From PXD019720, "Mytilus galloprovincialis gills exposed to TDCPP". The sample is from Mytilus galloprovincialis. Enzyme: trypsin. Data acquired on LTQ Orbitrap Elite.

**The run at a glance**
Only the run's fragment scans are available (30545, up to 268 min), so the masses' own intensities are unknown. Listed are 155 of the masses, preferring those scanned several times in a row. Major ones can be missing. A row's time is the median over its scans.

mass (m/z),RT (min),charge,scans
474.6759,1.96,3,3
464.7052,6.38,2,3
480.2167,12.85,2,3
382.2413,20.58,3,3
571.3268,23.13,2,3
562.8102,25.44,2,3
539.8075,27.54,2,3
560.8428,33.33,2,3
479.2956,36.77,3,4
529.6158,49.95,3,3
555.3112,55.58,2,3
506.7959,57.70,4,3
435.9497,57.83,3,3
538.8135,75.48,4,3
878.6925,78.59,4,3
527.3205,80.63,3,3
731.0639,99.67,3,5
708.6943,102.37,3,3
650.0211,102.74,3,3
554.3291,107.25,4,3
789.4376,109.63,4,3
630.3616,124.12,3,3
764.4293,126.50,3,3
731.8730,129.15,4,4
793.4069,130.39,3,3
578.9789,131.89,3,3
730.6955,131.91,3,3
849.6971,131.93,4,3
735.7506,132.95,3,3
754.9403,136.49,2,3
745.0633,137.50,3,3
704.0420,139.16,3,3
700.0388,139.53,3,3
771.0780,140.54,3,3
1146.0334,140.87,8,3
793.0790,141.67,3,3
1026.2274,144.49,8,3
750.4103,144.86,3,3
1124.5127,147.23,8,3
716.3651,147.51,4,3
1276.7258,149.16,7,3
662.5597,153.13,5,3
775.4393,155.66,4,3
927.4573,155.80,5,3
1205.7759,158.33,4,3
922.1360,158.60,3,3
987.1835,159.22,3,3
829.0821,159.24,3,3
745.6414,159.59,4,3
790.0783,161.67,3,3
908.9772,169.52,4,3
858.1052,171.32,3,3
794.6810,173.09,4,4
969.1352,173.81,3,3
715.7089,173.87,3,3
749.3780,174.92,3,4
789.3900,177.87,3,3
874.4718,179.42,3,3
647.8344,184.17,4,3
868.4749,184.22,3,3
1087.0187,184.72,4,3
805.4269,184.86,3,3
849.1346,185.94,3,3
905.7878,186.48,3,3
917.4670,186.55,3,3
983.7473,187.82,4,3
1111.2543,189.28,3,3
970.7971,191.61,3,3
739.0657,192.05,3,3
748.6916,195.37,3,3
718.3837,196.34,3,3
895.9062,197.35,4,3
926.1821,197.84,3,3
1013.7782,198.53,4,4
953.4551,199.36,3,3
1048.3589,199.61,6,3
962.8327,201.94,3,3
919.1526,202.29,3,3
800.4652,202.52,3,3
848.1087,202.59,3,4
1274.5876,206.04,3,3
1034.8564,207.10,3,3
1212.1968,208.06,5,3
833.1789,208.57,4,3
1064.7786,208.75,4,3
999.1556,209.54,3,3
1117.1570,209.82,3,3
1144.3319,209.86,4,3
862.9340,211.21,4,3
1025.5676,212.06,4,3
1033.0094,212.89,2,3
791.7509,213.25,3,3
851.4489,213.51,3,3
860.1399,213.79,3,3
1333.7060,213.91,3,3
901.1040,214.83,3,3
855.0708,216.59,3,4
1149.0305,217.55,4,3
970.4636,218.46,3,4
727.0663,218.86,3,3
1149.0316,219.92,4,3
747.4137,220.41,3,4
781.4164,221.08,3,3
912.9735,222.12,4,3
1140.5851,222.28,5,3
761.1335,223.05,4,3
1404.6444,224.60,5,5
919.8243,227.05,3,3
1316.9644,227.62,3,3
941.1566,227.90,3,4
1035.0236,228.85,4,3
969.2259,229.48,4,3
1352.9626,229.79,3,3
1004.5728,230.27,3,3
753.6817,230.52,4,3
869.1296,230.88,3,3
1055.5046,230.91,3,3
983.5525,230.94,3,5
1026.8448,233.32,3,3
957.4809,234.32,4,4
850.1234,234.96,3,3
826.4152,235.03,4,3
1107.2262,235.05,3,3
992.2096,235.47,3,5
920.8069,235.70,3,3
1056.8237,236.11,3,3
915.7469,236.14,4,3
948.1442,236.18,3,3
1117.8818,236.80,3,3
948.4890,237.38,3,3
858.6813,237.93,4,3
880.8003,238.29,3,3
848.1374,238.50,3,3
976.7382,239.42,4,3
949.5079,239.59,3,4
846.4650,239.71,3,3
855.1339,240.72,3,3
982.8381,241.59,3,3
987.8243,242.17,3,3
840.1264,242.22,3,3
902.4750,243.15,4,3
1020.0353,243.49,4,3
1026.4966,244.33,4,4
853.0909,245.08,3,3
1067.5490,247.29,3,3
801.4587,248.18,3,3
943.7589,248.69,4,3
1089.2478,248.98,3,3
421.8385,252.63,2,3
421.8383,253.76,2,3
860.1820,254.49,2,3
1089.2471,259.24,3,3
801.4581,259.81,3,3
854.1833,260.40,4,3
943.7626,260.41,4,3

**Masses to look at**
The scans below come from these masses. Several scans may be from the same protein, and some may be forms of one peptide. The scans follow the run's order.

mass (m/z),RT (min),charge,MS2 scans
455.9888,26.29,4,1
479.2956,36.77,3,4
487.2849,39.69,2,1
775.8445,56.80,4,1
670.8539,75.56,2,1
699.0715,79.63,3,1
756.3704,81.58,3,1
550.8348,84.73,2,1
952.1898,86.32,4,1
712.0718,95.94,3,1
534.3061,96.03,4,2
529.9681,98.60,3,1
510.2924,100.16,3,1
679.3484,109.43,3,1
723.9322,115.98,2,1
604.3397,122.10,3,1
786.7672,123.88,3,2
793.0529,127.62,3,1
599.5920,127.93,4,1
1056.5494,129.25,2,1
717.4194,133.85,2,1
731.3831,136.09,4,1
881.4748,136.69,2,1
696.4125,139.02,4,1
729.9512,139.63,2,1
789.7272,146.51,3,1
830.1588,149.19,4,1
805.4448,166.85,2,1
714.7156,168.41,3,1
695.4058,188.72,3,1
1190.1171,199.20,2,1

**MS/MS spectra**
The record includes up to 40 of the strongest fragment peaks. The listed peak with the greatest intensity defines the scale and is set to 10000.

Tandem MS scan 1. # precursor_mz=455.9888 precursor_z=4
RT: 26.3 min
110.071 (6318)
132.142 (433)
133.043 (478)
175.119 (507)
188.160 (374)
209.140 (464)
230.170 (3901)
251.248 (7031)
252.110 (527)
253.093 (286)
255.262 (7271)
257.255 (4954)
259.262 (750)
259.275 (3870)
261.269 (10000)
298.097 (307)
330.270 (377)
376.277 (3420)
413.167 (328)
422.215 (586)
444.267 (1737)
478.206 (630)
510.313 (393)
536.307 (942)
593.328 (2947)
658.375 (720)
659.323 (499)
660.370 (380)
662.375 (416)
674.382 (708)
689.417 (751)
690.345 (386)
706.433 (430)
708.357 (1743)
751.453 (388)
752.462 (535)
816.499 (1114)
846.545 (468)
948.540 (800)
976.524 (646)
Identified fragments:
imm H: 110.071
imm C(cam): 133.043
tag ion: 230.170
y1: 376.277
y2: 536.307
y3: 593.328
y4-H2O: 690.345
y4: 708.357
b3: 816.499
a4: 948.540
b4: 976.524
Proposed peptides:
  [TMT6plex]-NK[TMT6plex]DC[Carbamidomethyl]HDGC[Carbamidomethyl]K[TMT6plex] (firm)
From: Uncharacterized protein (MGAL_10B077710, A0A8B6BF74)

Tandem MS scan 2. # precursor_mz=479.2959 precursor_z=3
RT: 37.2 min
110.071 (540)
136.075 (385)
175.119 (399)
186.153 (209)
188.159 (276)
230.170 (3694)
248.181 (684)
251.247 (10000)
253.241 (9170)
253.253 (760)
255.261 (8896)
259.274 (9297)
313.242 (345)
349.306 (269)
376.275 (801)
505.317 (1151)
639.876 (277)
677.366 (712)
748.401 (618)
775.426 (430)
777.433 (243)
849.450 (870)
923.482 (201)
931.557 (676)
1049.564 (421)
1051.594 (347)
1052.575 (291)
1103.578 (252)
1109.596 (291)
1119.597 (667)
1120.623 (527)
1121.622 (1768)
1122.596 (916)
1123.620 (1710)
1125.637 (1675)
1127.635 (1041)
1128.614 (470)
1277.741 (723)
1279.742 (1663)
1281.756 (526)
Identified fragments:
tag ion: 230.170
y1: 376.275
y2: 505.317
y4: 677.366
y5: 748.401
y6: 849.450
b5: 931.557
Proposed peptides:
  [TMT6plex]-K[TMT6plex]TAGDEK[TMT6plex] (good)
From: Cilia- and flagella-associated protein 77 (MGAL_10B044027, A0A8B6F8W6)

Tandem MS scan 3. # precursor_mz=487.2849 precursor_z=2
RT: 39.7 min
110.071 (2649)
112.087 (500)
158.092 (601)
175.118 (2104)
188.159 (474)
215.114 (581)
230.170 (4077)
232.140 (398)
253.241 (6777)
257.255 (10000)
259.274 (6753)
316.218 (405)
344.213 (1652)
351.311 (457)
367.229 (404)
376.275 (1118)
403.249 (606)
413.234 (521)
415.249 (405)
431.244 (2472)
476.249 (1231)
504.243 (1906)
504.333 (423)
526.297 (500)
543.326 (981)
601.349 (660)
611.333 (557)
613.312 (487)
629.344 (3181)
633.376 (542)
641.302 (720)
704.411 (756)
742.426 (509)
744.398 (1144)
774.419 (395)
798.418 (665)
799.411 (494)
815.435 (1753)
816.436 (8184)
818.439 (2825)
Identified fragments:
imm R-NH3: 112.087
y1-NH3: 158.092
y1: 175.118
y2-NH3: 215.114
tag ion: 230.170
y2: 232.140
a1: 316.218
b1: 344.213
a2: 403.249
b2-H2O: 413.234
b2: 431.244
y5-NH3: 526.297
y5: 543.326
a4: 601.349
b4-H2O: 611.333
b4: 629.344
b5: 742.426
Proposed peptides:
  [TMT6plex]-NSPTLGR (fair)
From: ubiquitinyl hydrolase 1 (MGAL_10B033904, A0A8B6DDL3), if the peptide is right

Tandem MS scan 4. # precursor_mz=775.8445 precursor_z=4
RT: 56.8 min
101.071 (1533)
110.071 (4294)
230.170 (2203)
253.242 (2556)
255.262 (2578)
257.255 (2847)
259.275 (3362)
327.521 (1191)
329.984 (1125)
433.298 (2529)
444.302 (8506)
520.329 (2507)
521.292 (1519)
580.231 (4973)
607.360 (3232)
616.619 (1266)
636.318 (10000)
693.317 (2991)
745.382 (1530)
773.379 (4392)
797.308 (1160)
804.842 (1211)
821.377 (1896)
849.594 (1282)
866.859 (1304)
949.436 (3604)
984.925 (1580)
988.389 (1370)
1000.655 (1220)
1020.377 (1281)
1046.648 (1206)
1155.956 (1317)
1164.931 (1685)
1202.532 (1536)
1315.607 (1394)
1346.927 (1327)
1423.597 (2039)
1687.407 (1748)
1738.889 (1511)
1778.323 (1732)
Identified fragments: nothing assigned
Proposed peptides: not identified

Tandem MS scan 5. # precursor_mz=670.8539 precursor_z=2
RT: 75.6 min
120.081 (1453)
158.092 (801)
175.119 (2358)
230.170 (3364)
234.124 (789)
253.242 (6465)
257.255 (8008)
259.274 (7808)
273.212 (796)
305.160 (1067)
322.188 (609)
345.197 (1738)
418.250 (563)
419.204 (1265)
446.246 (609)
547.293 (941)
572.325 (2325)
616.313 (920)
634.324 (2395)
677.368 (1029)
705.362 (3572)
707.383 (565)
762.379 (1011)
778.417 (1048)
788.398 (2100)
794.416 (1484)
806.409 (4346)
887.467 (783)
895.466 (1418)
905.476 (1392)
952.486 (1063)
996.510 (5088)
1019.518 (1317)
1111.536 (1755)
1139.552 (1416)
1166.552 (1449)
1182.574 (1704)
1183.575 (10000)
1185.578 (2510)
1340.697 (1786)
Identified fragments:
imm F: 120.081
y1-NH3: 158.092
y1: 175.119
tag ion: 230.170
y2-NH3: 305.160
y2: 322.188
b1: 345.197
a2: 418.250
y3-NH3: 419.204
b2: 446.246
b3: 547.293
b4-H2O: 616.313
b4: 634.324
a5: 677.368
b5: 705.362
y6: 707.383
a6: 778.417
b6-H2O: 788.398
y7: 794.416
b6: 806.409
b7-H2O: 887.467
y8: 895.466
b7: 905.476
y9: 996.510
b8: 1019.518
p: 1340.697
Proposed peptides:
  [TMT6plex]-DTTSATVNFR (firm)
From: Transglutaminase-like domain-containing protein (MGAL_10B086807, A0A8B6H439)

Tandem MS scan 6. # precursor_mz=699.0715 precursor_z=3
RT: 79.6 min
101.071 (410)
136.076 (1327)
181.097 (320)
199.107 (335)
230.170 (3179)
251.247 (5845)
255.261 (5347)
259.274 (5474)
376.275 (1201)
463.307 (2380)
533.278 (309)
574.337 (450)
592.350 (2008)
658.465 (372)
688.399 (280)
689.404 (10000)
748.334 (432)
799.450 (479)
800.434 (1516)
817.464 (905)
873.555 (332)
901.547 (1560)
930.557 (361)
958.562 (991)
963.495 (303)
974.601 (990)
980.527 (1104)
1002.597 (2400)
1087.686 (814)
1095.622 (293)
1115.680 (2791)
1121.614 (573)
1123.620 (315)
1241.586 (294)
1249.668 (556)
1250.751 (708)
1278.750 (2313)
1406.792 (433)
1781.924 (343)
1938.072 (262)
Identified fragments:
imm Q: 101.071
imm Y: 136.076
tag ion: 230.170
y1: 376.275
y2: 463.307
y3-H2O: 574.337
y3: 592.350
b2: 658.465
y4: 689.404
y5-H2O: 799.450
y5-NH3: 800.434
y5: 817.464
a4: 873.555
b4: 901.547
y6-NH3: 963.495
a5: 974.601
y6: 980.527
b5: 1002.597
a6: 1087.686
b6: 1115.680
a7: 1250.751
b7: 1278.750
b8: 1406.792
Proposed peptides:
  [TMT6plex]-AK[TMT6plex]NETLYQPESK[TMT6plex] (firm)
From: Uncharacterized protein (MGAL_10B084806, A0A8B6GU24)

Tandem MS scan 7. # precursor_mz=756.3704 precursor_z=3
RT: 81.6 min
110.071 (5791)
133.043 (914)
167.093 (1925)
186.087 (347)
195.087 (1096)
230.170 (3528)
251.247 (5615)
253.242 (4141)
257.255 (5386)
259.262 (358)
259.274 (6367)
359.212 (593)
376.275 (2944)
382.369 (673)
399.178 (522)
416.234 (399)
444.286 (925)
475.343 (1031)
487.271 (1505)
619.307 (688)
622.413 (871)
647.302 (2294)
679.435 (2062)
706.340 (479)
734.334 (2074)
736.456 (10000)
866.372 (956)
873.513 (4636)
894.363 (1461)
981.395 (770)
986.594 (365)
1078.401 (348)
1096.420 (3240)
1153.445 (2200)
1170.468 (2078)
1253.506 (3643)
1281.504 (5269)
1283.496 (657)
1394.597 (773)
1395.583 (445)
Identified fragments:
imm H: 110.071
imm C(cam): 133.043
internal-HG-CO: 167.093
internal-GQ: 186.087
internal-HG: 195.087
tag ion: 230.170
b1: 359.212
y1: 376.275
internal-HGGF: 399.178
b2: 416.234
y2: 475.343
b3: 487.271
a4: 619.307
y3: 622.413
b4: 647.302
y4: 679.435
a5: 706.340
b5: 734.334
y5: 736.456
a6: 866.372
y6: 873.513
b6: 894.363
b7: 981.395
y7: 986.594
b8: 1096.420
b9: 1153.445
a10: 1253.506
b10: 1281.504
b11: 1394.597
Proposed peptides:
  [TMT6plex]-EGAC[Carbamidomethyl]SC[Carbamidomethyl]SDGQIHGGFVK[TMT6plex] (firm)
From: Fibrillin 1 (MGAL_10B019865, A0A8B6FAX5)

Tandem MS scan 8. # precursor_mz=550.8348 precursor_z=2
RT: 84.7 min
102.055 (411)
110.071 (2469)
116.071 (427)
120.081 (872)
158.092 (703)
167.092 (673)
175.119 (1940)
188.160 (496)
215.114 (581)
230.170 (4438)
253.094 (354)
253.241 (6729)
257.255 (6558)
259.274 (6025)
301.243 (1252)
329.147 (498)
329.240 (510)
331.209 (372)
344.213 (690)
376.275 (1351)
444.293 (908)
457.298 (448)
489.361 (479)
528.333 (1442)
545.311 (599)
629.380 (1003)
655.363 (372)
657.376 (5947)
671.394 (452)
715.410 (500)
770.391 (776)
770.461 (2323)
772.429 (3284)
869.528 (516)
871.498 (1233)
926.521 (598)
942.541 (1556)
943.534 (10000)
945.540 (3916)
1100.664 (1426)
Identified fragments:
imm E: 102.055
y1-NH3: 158.092
y1: 175.119
y2-NH3: 215.114
tag ion: 230.170
a1: 301.243
internal-GAAE: 329.147
b1: 329.240
y3: 331.209
y4: 444.293
b3: 457.298
b4: 528.333
a5: 629.380
b5: 657.376
y7: 715.410
b6: 770.461
y8: 772.429
b7: 869.528
p: 1100.664
Proposed peptides:
  [TMT6plex]-VGAAEIVGR (firm)
From: Splicing factor 3B subunit 1 (MGAL_10B092349B, A0A8B6BL43)

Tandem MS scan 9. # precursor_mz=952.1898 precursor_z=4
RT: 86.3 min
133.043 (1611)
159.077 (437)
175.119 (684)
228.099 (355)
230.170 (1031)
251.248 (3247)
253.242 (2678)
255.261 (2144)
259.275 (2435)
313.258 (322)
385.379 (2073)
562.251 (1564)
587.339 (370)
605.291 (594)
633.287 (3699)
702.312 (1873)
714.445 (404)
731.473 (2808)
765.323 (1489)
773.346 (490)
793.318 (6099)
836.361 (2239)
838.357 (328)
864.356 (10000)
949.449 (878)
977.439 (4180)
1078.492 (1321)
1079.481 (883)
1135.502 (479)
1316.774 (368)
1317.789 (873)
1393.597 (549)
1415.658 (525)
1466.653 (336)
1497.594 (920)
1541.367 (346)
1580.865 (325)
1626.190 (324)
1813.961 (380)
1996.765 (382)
Identified fragments:
imm C(cam): 133.043
internal-TG: 159.077
y1: 175.119
tag ion: 230.170
b3: 562.251
internal-DK[TMT6plex]N: 587.339
a4: 605.291
b4: 633.287
y4-NH3: 714.445
y4: 731.473
a5: 765.323
b5: 793.318
a6: 836.361
b6: 864.356
a7: 949.449
b7: 977.439
b8: 1078.492
b9: 1135.502
b12: 1497.594
Proposed peptides:
  [TMT6plex]-DGC[Carbamidomethyl]AC[Carbamidomethyl]ALTGSC[Carbamidomethyl]DGGAGSLC[Carbamidomethyl]NC[Carbamidomethyl]DK[TMT6plex]NDAQK[TMT6plex]R (good)
From: Fibrillin 1 (MGAL_10B019865, A0A8B6FAX5)

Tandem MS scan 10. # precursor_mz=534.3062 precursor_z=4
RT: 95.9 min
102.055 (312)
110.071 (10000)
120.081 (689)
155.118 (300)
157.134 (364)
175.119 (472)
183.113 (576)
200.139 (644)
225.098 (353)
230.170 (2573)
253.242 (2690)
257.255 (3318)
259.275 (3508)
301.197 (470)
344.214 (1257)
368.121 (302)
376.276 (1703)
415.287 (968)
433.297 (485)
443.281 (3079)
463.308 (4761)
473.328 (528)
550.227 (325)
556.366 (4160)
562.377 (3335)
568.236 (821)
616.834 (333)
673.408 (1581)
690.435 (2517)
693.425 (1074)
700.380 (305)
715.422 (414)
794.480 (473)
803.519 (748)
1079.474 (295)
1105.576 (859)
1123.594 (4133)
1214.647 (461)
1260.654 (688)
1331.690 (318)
Identified fragments:
imm H: 110.071
tag ion: 230.170
b1: 344.214
internal-DDH: 368.121
y1: 376.276
a2: 415.287
b2: 443.281
y2: 463.308
b3: 556.366
y3: 562.377
y4-NH3: 673.408
y4: 690.435
b4: 693.425
b5: 794.480
y5: 803.519
b8-H2O: 1105.576
b8: 1123.594
b9: 1260.654
b10: 1331.690
Proposed peptides:
  [TMT6plex]-NVLHTVDDHAIQVSK[TMT6plex] (firm)
From: Transglutaminase-like domain-containing protein (MGAL_10B086807, A0A8B6H439)

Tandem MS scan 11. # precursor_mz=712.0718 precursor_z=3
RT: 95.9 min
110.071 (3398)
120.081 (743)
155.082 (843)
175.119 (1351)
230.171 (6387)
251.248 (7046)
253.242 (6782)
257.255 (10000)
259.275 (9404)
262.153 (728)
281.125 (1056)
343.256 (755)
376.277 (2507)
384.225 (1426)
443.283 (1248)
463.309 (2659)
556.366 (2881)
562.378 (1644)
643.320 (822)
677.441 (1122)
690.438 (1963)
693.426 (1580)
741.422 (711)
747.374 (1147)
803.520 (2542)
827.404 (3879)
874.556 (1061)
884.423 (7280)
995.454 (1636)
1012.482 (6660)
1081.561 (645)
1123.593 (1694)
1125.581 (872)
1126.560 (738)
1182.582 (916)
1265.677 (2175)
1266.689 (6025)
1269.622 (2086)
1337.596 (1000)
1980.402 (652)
Same neutral mass as scan 10, in a different charge state and at about the same time. Recurring here: scan 10's b3, b4, b8, y1, y2, y3, y4 and y5.
Identified fragments:
imm H: 110.071
tag ion: 230.171
y1: 376.277
b2: 443.283
y2: 463.309
b3: 556.366
y3: 562.378
y4: 690.438
b4: 693.426
y5: 803.520
y6: 874.556
b8: 1123.593
Proposed peptides:
  [TMT6plex]-NVLHTVDDHAIQVSK[TMT6plex] (firm)
From: Transglutaminase-like domain-containing protein (MGAL_10B086807, A0A8B6H439)

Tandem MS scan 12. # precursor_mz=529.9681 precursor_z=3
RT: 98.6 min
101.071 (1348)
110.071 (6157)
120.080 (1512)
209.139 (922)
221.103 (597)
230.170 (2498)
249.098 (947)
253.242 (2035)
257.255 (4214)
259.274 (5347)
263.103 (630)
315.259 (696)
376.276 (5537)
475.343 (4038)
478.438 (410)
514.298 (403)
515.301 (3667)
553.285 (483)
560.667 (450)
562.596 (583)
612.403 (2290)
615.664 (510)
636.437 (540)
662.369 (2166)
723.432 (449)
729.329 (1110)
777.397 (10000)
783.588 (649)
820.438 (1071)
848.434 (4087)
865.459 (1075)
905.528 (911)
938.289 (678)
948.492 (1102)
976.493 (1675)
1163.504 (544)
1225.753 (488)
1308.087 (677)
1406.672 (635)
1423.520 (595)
Identified fragments:
imm Q: 101.071
imm H: 110.071
imm F: 120.080
tag ion: 230.170
internal-DF: 263.103
a1: 315.259
y1: 376.276
y2: 475.343
b3: 515.301
y3: 612.403
b4: 662.369
y4-NH3: 723.432
b5: 777.397
a6: 820.438
b6: 848.434
a7: 948.492
b7: 976.493
Proposed peptides:
  [TMT6plex]-IGDFDAQHVK[TMT6plex] (firm)
From: Small heat shock protein 24.1 (G3GAE5)

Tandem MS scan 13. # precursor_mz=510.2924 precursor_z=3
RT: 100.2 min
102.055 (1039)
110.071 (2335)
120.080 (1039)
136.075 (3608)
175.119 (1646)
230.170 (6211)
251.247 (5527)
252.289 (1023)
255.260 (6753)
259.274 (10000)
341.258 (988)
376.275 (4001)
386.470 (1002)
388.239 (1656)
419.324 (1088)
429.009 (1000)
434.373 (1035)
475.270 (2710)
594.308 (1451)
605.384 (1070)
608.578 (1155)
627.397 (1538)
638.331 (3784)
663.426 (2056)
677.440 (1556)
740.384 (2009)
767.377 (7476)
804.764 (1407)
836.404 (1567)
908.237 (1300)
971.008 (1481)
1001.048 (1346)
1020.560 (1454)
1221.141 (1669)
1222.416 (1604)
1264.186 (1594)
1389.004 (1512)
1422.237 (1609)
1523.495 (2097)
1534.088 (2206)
Identified fragments:
imm E: 102.055
imm Y: 136.075
tag ion: 230.170
y1: 376.275
b2: 388.239
b3: 475.270
b4: 638.331
y4: 663.426
b5: 767.377
Proposed peptides:
  [TMT6plex]-SASYEVSSLK[TMT6plex] (firm)
From: Fibrillin 1 (MGAL_10B019865, A0A8B6FAX5)

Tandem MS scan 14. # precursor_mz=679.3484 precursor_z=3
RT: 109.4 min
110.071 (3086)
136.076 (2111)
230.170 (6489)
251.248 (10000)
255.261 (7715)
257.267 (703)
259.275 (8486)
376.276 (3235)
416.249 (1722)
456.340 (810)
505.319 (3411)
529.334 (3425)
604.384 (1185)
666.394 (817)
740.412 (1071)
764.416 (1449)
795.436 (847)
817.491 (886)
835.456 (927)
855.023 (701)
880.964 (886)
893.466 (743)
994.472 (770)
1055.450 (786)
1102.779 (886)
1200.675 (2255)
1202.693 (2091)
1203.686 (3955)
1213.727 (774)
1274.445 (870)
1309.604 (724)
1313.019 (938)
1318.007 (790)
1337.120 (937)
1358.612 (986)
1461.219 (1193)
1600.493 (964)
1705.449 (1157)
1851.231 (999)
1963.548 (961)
Identified fragments:
imm H: 110.071
imm Y: 136.076
tag ion: 230.170
y1: 376.276
b1: 416.249
y2: 505.319
b2: 529.334
y3: 604.384
b3: 666.394
y4: 764.416
b4: 795.436
y5: 835.456
Proposed peptides:
  [TMT6plex]-WIHEYQDAC[Carbamidomethyl]VEK[TMT6plex] (firm)
From: ADP-ribosyl cyclase/cyclic ADP-ribose hydrolase (MGAL_10B056308, A0A8B6FBX6)

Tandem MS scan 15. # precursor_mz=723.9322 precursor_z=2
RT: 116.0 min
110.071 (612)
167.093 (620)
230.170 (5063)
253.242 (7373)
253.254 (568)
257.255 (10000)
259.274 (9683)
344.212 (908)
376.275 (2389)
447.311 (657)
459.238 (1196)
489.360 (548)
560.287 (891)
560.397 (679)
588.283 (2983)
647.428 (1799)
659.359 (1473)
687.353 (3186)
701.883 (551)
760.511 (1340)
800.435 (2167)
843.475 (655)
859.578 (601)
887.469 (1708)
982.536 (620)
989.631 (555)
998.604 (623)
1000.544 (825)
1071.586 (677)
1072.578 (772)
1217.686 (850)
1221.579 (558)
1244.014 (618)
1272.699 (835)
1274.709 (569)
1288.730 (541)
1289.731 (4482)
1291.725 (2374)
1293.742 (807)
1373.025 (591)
Identified fragments:
tag ion: 230.170
b1: 344.212
y1: 376.275
y2: 447.311
b2: 459.238
a3: 560.287
y3: 560.397
b3: 588.283
y4: 647.428
a4: 659.359
b4: 687.353
y5: 760.511
b5: 800.435
y6: 859.578
b6: 887.469
b7-H2O: 982.536
b7: 1000.544
b8: 1071.586
Proposed peptides:
  [TMT6plex]-NDEVISLAK[TMT6plex] (firm)
From: Transcription elongation factor (MGAL_10B094385, A0A8B6FNQ5)

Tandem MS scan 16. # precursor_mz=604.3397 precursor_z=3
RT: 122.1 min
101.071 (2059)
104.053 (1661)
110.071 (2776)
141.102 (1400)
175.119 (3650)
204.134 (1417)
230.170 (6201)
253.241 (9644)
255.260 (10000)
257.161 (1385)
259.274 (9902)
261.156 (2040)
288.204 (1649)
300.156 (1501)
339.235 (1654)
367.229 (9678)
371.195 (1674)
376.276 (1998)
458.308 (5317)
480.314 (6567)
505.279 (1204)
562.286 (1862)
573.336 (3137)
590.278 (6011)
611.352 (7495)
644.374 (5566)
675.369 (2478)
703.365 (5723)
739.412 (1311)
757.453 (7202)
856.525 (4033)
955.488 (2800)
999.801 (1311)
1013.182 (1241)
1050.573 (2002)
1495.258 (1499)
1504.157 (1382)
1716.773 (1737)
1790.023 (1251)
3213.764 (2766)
Identified fragments: nothing assigned
Proposed peptides: unidentified

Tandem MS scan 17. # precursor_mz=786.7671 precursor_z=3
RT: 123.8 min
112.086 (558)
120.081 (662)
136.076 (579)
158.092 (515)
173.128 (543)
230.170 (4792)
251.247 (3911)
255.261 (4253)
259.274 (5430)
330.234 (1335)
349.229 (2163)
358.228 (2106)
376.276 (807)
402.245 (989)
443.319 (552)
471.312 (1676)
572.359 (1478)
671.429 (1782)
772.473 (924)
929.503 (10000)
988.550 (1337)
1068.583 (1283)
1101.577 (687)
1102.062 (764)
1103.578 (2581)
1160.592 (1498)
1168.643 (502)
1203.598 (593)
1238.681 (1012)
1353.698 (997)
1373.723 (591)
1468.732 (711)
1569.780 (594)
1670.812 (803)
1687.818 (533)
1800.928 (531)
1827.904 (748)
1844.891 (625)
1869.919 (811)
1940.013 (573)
Identified fragments:
imm R-NH3: 112.086
y1-NH3: 158.092
tag ion: 230.170
a1: 330.234
b1: 358.228
y3: 402.245
a2: 443.319
b2: 471.312
b3: 572.359
b4: 671.429
b5: 772.473
y8: 929.503
b7: 988.550
y9-NH3: 1068.583
b8: 1103.578
b9: 1160.592
y11-NH3: 1238.681
y12-NH3: 1353.698
y13-NH3: 1468.732
y14-NH3: 1569.780
b16-NH3: 1940.013
Proposed peptides:
  [TMT6plex]-QITVTTDDGIRPSTIENLR (firm)
From: Acetyl-CoA acyltransferase 1 (MGAL_10B056390, A0A8B6GH19)

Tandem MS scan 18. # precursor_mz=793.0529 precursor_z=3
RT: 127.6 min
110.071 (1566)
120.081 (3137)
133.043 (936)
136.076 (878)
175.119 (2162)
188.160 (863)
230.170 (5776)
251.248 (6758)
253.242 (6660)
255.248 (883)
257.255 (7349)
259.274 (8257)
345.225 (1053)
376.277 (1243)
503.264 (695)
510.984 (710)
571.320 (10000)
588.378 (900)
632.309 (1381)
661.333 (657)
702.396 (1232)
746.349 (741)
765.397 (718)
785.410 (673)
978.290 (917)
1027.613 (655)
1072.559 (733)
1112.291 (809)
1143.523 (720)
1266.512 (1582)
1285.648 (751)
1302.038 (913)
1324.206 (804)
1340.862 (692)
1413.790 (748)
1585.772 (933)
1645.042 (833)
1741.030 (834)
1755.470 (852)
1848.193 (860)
Identified fragments:
imm C(cam): 133.043
y1: 175.119
tag ion: 230.170
y5: 503.264
y7: 661.333
b5: 702.396
y12: 1266.512
Proposed peptides:
  [TMT6plex]-QSGISPAQIGDIC[Carbamidomethyl]C[Carbamidomethyl]GTVGDGR (good)
From: Acetyl-CoA acyltransferase 1 (MGAL_10B056390, A0A8B6GH19)

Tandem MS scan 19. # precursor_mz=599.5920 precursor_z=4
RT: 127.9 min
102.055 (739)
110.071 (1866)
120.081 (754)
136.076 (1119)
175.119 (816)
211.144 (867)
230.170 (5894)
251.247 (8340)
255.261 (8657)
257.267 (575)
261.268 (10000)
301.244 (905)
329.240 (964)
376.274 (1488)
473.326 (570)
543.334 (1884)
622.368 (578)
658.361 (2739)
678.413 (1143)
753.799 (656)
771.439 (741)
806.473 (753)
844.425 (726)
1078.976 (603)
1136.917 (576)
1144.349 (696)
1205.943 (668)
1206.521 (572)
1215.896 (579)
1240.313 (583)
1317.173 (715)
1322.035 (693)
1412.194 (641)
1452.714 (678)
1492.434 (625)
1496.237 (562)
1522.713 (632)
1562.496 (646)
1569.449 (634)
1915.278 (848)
Identified fragments:
imm E: 102.055
imm Y: 136.076
tag ion: 230.170
a1: 301.244
b1: 329.240
y1: 376.274
b3: 543.334
b7++: 622.368
b4: 658.361
y3-NH3: 678.413
b5: 771.439
y4-NH3: 806.473
Proposed peptides:
  [TMT6plex]-VVDDLK[TMT6plex]DEAEQYRK[TMT6plex] (good)
From: Splicing factor 3B subunit 1 (MGAL_10B092349B, A0A8B6BL43)

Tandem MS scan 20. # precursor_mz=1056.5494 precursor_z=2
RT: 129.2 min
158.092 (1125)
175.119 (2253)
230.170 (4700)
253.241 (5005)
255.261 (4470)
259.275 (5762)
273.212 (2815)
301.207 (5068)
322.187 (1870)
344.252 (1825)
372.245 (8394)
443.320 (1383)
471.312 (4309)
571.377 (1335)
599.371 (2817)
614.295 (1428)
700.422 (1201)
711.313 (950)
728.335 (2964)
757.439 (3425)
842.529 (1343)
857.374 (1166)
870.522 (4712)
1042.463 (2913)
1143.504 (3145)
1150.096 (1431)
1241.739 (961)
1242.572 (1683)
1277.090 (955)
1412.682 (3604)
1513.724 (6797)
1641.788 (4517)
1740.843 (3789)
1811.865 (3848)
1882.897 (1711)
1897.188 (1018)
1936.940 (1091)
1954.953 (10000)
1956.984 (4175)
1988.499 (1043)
Identified fragments:
y1-NH3: 158.092
y1: 175.119
tag ion: 230.170
a1: 273.212
b1: 301.207
y2: 322.187
a2: 344.252
b2: 372.245
a3: 443.320
b3: 471.312
a4: 571.377
b4: 599.371
y4: 614.295
b5: 700.422
y5-NH3: 711.313
y5: 728.335
b6: 757.439
a7: 842.529
y6: 857.374
b7: 870.522
y8: 1042.463
y9: 1143.504
y10: 1242.572
y12: 1412.682
y13: 1513.724
y14: 1641.788
y15: 1740.843
Proposed peptides:
  [TMT6plex]-AAVQTGLVTANENYEFR (firm)
From: Cilia- and flagella-associated protein 77 (MGAL_10B044027, A0A8B6F8W6)

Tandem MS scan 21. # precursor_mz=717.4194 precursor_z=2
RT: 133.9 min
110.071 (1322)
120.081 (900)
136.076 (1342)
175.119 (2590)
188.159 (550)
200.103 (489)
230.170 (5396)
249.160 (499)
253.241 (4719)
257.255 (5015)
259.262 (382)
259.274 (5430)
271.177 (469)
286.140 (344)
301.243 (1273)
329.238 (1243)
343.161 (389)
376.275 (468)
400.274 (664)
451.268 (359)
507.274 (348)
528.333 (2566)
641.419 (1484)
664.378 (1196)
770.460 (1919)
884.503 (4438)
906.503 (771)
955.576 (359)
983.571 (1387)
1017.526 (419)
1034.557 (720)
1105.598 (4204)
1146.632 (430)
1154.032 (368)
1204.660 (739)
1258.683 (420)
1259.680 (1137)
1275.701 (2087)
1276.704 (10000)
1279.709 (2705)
Identified fragments:
imm Y: 136.076
y1: 175.119
tag ion: 230.170
y2-NH3: 271.177
a1: 301.243
b1: 329.238
internal-ENV: 343.161
b2: 400.274
y3: 451.268
b3: 528.333
b4: 641.419
y5: 664.378
b5: 770.460
b6: 884.503
y7: 906.503
a7: 955.576
b7: 983.571
y8-NH3: 1017.526
y8: 1034.557
y9: 1105.598
b8: 1146.632
Proposed peptides:
  [TMT6plex]-VAQLENVYLR (firm)
From: Small nuclear ribonucleoprotein Sm D3 (MGAL_10B063693, A0A8B6HEZ7)

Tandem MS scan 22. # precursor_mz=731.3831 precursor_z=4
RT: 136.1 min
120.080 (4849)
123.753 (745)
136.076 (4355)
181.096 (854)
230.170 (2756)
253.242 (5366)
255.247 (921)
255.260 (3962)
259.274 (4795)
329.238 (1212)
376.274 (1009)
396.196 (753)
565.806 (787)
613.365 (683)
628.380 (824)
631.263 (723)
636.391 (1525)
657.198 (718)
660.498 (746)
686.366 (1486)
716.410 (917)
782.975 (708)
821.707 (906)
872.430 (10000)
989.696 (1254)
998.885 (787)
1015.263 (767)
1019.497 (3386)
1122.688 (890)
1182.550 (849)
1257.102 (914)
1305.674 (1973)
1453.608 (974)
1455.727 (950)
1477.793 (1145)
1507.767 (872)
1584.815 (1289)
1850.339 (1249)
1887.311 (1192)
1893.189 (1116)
Identified fragments:
imm F: 120.080
imm Y: 136.076
tag ion: 230.170
b1: 329.238
y1: 376.274
y3: 636.391
b4: 686.366
b6: 872.430
b7: 1019.497
y5: 1122.688
b8: 1182.550
Proposed peptides:
  [TMT6plex]-VQNDADFYGPTFSEK[TMT6plex]EPYK[TMT6plex] (good)
From: Uncharacterized protein (MGAL_10B084806, A0A8B6GU24)

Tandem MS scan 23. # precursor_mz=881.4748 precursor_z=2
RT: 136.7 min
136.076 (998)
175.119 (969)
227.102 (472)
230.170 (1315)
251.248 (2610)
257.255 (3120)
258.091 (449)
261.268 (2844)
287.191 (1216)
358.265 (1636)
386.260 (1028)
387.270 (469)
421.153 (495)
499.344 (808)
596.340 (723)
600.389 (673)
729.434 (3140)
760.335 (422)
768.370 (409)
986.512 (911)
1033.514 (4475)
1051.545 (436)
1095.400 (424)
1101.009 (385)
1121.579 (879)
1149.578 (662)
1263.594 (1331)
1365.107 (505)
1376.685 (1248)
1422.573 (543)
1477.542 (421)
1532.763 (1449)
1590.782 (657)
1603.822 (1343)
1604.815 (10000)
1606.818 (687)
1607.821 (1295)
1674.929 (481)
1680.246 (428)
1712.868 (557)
Identified fragments:
imm Y: 136.076
y1: 175.119
tag ion: 230.170
b1: 287.191
a2: 358.265
b2: 386.260
y3: 387.270
internal-PC[Carbamidomethyl]Y: 421.153
b3: 499.344
y5-NH3: 596.340
b4: 600.389
b5: 729.434
internal-PC[Carbamidomethyl]YPEI: 760.335
b7: 986.512
y8: 1033.514
a8: 1121.579
b8: 1149.578
y10: 1263.594
y11: 1376.685
Proposed peptides:
  [TMT6plex]-GVLTEPC[Carbamidomethyl]YPEIVR (firm)
From: Serine/threonine-protein phosphatase 2A regulatory subunit B (MGAL_10B047844, A0A8B6FBA1)

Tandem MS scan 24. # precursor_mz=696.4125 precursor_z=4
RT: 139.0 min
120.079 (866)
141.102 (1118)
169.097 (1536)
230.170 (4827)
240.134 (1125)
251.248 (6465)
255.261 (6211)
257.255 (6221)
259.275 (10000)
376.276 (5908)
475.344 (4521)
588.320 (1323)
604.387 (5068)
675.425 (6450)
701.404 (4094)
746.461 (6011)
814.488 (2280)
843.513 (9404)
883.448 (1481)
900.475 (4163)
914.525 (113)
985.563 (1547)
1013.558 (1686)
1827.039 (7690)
Identified fragments:
internal-PA-CO: 141.102
internal-PA: 169.097
tag ion: 230.170
internal-PAA: 240.134
y1: 376.276
y2: 475.344
internal-K[TMT6plex]DD: 588.320
y3: 604.387
y4: 675.425
internal-LK[TMT6plex]DD: 701.404
y5: 746.461
y6: 843.513
b6-NH3: 883.448
b6: 900.475
a7: 985.563
b7: 1013.558
b12: 1827.039
Proposed peptides:
  [TMT6plex]-REDVGNLILK[TMT6plex]DDLPAAEVK[TMT6plex] (firm)
From: Fibrillin 1 (MGAL_10B019865, A0A8B6FAX5)

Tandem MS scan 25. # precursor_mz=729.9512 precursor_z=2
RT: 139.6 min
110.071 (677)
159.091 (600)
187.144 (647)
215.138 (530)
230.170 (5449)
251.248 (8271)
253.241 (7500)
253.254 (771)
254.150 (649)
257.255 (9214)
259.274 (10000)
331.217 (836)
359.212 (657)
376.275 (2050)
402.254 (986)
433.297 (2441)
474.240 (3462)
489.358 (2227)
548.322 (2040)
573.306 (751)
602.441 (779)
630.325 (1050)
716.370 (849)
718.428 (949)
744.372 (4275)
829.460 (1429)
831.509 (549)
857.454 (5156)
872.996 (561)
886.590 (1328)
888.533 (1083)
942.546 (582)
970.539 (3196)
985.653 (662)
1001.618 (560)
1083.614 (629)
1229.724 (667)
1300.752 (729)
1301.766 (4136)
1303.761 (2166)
Identified fragments:
tag ion: 230.170
a1: 331.217
b1: 359.212
y1: 376.275
b2: 474.240
y2: 489.358
b3: 573.306
y3: 602.441
b4: 630.325
a5: 716.370
b5: 744.372
a6: 829.460
b6: 857.454
y6: 886.590
a7: 942.546
b7: 970.539
y7: 985.653
b8: 1083.614
Proposed peptides:
  [TMT6plex]-EDVGNLILK[TMT6plex] (firm)
From: Fibrillin 1 (MGAL_10B019865, A0A8B6FAX5)

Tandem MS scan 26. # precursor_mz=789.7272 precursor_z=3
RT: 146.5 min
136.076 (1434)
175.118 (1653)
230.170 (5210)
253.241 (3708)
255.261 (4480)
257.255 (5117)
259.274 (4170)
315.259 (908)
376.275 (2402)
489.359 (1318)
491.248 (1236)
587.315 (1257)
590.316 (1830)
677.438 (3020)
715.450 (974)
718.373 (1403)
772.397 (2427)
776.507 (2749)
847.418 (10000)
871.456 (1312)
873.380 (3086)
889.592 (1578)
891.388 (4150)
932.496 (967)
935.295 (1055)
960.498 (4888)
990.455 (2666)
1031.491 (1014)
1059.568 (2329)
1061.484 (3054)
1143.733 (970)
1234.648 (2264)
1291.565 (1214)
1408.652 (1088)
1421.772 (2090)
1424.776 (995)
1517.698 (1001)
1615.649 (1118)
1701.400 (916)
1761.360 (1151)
Identified fragments:
imm Y: 136.076
y1: 175.118
tag ion: 230.170
b2: 491.248
y5: 587.315
b3: 590.316
b4: 718.373
y7: 772.397
b5: 847.418
y8: 871.456
b6: 960.498
y9: 1031.491
b7: 1059.568
y11-NH3: 1291.565
Proposed peptides:
  [TMT6plex]-TC[Carbamidomethyl]VQELVYNC[Carbamidomethyl]VNAPVTDR (firm)
From: Fibrillin 1 (MGAL_10B019865, A0A8B6FAX5)
Probably mixed in: [TMT6plex]-DNTDESVATC[Carbamidomethyl]GVIVTSLK[TMT6plex] (3+), giving y1 376.275, y2 489.359, y4 677.438, y5 776.507, y6 889.592, b6 891.388, b7 990.455

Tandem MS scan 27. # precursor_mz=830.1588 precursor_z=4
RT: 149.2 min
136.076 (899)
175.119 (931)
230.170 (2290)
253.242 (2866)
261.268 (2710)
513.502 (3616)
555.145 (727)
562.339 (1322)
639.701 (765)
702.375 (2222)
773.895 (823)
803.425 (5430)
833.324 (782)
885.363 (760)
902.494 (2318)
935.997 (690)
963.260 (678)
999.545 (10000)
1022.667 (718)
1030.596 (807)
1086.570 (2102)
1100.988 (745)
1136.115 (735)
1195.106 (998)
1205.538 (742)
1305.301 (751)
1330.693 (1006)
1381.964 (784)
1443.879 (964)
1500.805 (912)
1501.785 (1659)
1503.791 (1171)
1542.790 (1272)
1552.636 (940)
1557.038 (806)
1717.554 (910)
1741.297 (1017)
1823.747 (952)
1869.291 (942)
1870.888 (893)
Identified fragments:
imm Y: 136.076
y1: 175.119
tag ion: 230.170
y6: 702.375
y7: 803.425
y8: 902.494
y9: 999.545
b5: 1030.596
y10: 1086.570
Proposed peptides:
  [TMT6plex]-RK[TMT6plex]GDDWYMYDDDNVSPVTAEDVLR (good)
From: ubiquitinyl hydrolase 1 (MGAL_10B033904, A0A8B6DDL3)

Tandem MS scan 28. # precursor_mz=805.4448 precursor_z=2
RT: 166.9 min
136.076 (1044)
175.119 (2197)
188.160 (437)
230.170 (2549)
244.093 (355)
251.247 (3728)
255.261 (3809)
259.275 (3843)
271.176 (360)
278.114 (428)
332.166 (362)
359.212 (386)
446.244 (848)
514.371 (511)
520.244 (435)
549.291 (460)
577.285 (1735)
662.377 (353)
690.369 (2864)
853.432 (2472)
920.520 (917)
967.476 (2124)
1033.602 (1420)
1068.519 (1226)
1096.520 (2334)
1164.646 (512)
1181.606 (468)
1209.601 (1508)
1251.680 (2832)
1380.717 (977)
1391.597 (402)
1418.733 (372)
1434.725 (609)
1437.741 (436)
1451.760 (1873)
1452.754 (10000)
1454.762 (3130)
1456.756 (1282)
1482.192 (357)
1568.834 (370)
Identified fragments:
imm Y: 136.076
y1: 175.119
tag ion: 230.170
y2-NH3: 271.176
internal-SML: 332.166
b1: 359.212
b2: 446.244
y4: 514.371
internal-LYNE: 520.244
a3: 549.291
b3: 577.285
a4: 662.377
b4: 690.369
b5: 853.432
y7: 920.520
b6: 967.476
y8: 1033.602
a7: 1068.519
b7: 1096.520
y9: 1164.646
a8: 1181.606
b8: 1209.601
y10: 1251.680
b10-NH3: 1418.733
Proposed peptides:
  [TMT6plex]-ESMLYNELLLR (firm)
From: Cilia- and flagella-associated protein 77 (MGAL_10B044027, A0A8B6F8W6)

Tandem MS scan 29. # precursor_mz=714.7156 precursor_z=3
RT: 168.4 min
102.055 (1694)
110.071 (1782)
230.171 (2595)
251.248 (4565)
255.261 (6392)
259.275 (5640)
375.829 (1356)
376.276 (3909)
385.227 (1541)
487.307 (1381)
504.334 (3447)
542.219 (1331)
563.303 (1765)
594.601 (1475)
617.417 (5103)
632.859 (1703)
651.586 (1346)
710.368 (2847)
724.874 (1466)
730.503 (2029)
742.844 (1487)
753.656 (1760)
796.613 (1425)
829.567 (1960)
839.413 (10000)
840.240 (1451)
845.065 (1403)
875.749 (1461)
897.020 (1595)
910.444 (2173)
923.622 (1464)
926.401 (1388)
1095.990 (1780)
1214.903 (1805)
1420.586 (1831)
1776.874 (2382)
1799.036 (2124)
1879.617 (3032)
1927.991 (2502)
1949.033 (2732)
Identified fragments:
imm E: 102.055
tag ion: 230.171
y1: 376.276
y2-NH3: 487.307
y2: 504.334
b3: 563.303
y3: 617.417
b4: 710.368
y4: 730.503
y5: 829.567
b5: 839.413
b6: 910.444
Proposed peptides:
  [TMT6plex]-EFGFEANC[Carbamidomethyl]EVLLQK[TMT6plex] (firm)
From: Fibrillin 1 (MGAL_10B019865, A0A8B6FAX5)

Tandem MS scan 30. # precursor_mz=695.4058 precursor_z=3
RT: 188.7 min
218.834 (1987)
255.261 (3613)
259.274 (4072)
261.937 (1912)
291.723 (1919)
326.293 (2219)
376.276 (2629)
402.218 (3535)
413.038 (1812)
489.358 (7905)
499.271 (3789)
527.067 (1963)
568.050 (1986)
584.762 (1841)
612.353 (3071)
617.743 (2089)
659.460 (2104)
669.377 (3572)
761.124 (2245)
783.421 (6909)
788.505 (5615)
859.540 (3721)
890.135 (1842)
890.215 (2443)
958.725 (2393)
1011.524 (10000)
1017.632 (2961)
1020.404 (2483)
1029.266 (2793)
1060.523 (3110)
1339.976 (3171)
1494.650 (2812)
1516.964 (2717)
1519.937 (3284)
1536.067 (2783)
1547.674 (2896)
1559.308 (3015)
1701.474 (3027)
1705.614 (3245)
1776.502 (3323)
Identified fragments:
y1: 376.276
b2: 402.218
y2: 489.358
b3: 499.271
b4: 612.353
y4: 659.460
b5: 669.377
b6: 783.421
y5: 788.505
y6: 859.540
b8: 1011.524
Proposed peptides:
  [TMT6plex]-GDPLGNLDITAEGIIK[TMT6plex] (firm)
From: Histone deacetylase 11 (MGAL_10B059954, A0A8B6DMI9)

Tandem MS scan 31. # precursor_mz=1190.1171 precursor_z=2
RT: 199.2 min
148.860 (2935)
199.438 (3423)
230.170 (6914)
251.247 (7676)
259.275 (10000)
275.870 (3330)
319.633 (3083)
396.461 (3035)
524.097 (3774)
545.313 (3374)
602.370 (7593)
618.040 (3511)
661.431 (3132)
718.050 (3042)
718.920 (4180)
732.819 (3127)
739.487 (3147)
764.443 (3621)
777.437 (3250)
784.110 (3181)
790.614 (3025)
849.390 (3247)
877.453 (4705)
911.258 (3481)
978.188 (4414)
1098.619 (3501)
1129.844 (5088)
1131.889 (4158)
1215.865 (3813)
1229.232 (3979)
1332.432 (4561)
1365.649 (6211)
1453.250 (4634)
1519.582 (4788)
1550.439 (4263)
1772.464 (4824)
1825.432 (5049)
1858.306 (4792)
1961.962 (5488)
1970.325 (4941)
Identified fragments:
tag ion: 230.170
b3: 545.313
y3: 602.370
b6: 877.453
b10: 1365.649
Proposed peptides:
  [TMT6plex]-SLDFQGMLEDLNNAPEK[TMT6plex] (good)
From: aspartate transaminase (MGAL_10B042773, A0A8B6GLQ5)

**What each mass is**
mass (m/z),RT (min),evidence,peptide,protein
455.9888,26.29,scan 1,[TMT6plex]-NK[TMT6plex]DC[Carbamidomethyl]HDGC[Carbamidomethyl]K[TMT6plex],Uncharacterized protein (A0A8B6BF74)
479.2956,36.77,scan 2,[TMT6plex]-K[TMT6plex]TAGDEK[TMT6plex],Cilia- and flagella-associated protein 77 (A0A8B6F8W6)
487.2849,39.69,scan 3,[TMT6plex]-NSPTLGR (uncertain),"ubiquitinyl hydrolase 1 (A0A8B6DDL3), if the peptide is right"
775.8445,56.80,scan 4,not assigned,-
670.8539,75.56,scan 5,[TMT6plex]-DTTSATVNFR,Transglutaminase-like domain-containing protein (A0A8B6H439)
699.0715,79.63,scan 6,[TMT6plex]-AK[TMT6plex]NETLYQPESK[TMT6plex],Uncharacterized protein (A0A8B6GU24)
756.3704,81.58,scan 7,[TMT6plex]-EGAC[Carbamidomethyl]SC[Carbamidomethyl]SDGQIHGGFVK[TMT6plex],Fibrillin 1 (A0A8B6FAX5)
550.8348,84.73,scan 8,[TMT6plex]-VGAAEIVGR,Splicing factor 3B subunit 1 (A0A8B6BL43)
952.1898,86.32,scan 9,[TMT6plex]-DGC[Carbamidomethyl]AC[Carbamidomethyl]ALTGSC[Carbamidomethyl]DGGAGSLC[Carbamidomethyl]NC[Carbamidomethyl]DK[TMT6plex]NDAQK[TMT6plex]R,Fibrillin 1 (A0A8B6FAX5)
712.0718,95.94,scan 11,[TMT6plex]-NVLHTVDDHAIQVSK[TMT6plex],Transglutaminase-like domain-containing protein (A0A8B6H439)
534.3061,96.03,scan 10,[TMT6plex]-NVLHTVDDHAIQVSK[TMT6plex],Transglutaminase-like domain-containing protein (A0A8B6H439)
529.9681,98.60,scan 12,[TMT6plex]-IGDFDAQHVK[TMT6plex],Small heat shock protein 24.1 (G3GAE5)
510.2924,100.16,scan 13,[TMT6plex]-SASYEVSSLK[TMT6plex],Fibrillin 1 (A0A8B6FAX5)
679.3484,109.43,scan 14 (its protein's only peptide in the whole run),[TMT6plex]-WIHEYQDAC[Carbamidomethyl]VEK[TMT6plex],ADP-ribosyl cyclase/cyclic ADP-ribose hydrolase (A0A8B6FBX6) (rests on one peptide)
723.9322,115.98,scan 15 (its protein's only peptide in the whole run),[TMT6plex]-NDEVISLAK[TMT6plex],Transcription elongation factor (A0A8B6FNQ5) (rests on one peptide)
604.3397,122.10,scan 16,not assigned,-
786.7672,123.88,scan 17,[TMT6plex]-QITVTTDDGIRPSTIENLR,Acetyl-CoA acyltransferase 1 (A0A8B6GH19)
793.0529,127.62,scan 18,[TMT6plex]-QSGISPAQIGDIC[Carbamidomethyl]C[Carbamidomethyl]GTVGDGR,Acetyl-CoA acyltransferase 1 (A0A8B6GH19)
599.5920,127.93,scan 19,[TMT6plex]-VVDDLK[TMT6plex]DEAEQYRK[TMT6plex],Splicing factor 3B subunit 1 (A0A8B6BL43)
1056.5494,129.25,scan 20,[TMT6plex]-AAVQTGLVTANENYEFR,Cilia- and flagella-associated protein 77 (A0A8B6F8W6)
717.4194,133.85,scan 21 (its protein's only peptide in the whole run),[TMT6plex]-VAQLENVYLR,Small nuclear ribonucleoprotein Sm D3 (A0A8B6HEZ7) (rests on one peptide)
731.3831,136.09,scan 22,[TMT6plex]-VQNDADFYGPTFSEK[TMT6plex]EPYK[TMT6plex],Uncharacterized protein (A0A8B6GU24)
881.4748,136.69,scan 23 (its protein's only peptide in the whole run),[TMT6plex]-GVLTEPC[Carbamidomethyl]YPEIVR,Serine/threonine-protein phosphatase 2A regulatory subunit B (A0A8B6FBA1) (rests on one peptide)
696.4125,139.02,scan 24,[TMT6plex]-REDVGNLILK[TMT6plex]DDLPAAEVK[TMT6plex],Fibrillin 1 (A0A8B6FAX5)
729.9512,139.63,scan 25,[TMT6plex]-EDVGNLILK[TMT6plex],Fibrillin 1 (A0A8B6FAX5)
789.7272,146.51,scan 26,[TMT6plex]-TC[Carbamidomethyl]VQELVYNC[Carbamidomethyl]VNAPVTDR,Fibrillin 1 (A0A8B6FAX5)
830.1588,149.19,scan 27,[TMT6plex]-RK[TMT6plex]GDDWYMYDDDNVSPVTAEDVLR,ubiquitinyl hydrolase 1 (A0A8B6DDL3)
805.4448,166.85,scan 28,[TMT6plex]-ESMLYNELLLR,Cilia- and flagella-associated protein 77 (A0A8B6F8W6)
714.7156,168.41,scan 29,[TMT6plex]-EFGFEANC[Carbamidomethyl]EVLLQK[TMT6plex],Fibrillin 1 (A0A8B6FAX5)
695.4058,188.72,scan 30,[TMT6plex]-GDPLGNLDITAEGIIK[TMT6plex],Histone deacetylase 11 (A0A8B6DMI9)
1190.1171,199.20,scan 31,[TMT6plex]-SLDFQGMLEDLNNAPEK[TMT6plex],aspartate transaminase (A0A8B6GLQ5)

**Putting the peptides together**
- Scans 2, 20 and 28: 3 peptides of Cilia- and flagella-associated protein 77 (MGAL_10B044027, A0A8B6F8W6). These scans cover residues 22-32, 100-116 and 124-130 of its 271 residues.
- Scans 5, 10 and 11: 2 peptides of Transglutaminase-like domain-containing protein (MGAL_10B086807, A0A8B6H439). These scans cover residues 648-662 and 1232-1241 of its 1306 residues.
- Scans 6 and 22: 2 peptides of Uncharacterized protein (MGAL_10B084806, A0A8B6GU24). These scans cover residues 17-35 and 92-103 of its 170 residues.
- Scans 7, 9, 13, 24, 25, 26 and 29: 7 peptides of Fibrillin 1 (MGAL_10B019865, A0A8B6FAX5). These scans cover residues 91-104, 227-273, 386-403, 486-495 and 618-634 of its 663 residues.
- Scans 8 and 19: 2 peptides of Splicing factor 3B subunit 1 (MGAL_10B092349B, A0A8B6BL43). These scans cover residues 880-902 of its 1393 residues.
- Scans 17 and 18: 2 peptides of Acetyl-CoA acyltransferase 1 (MGAL_10B056390, A0A8B6GH19). These scans cover residues 143-163 and 307-325 of its 491 residues.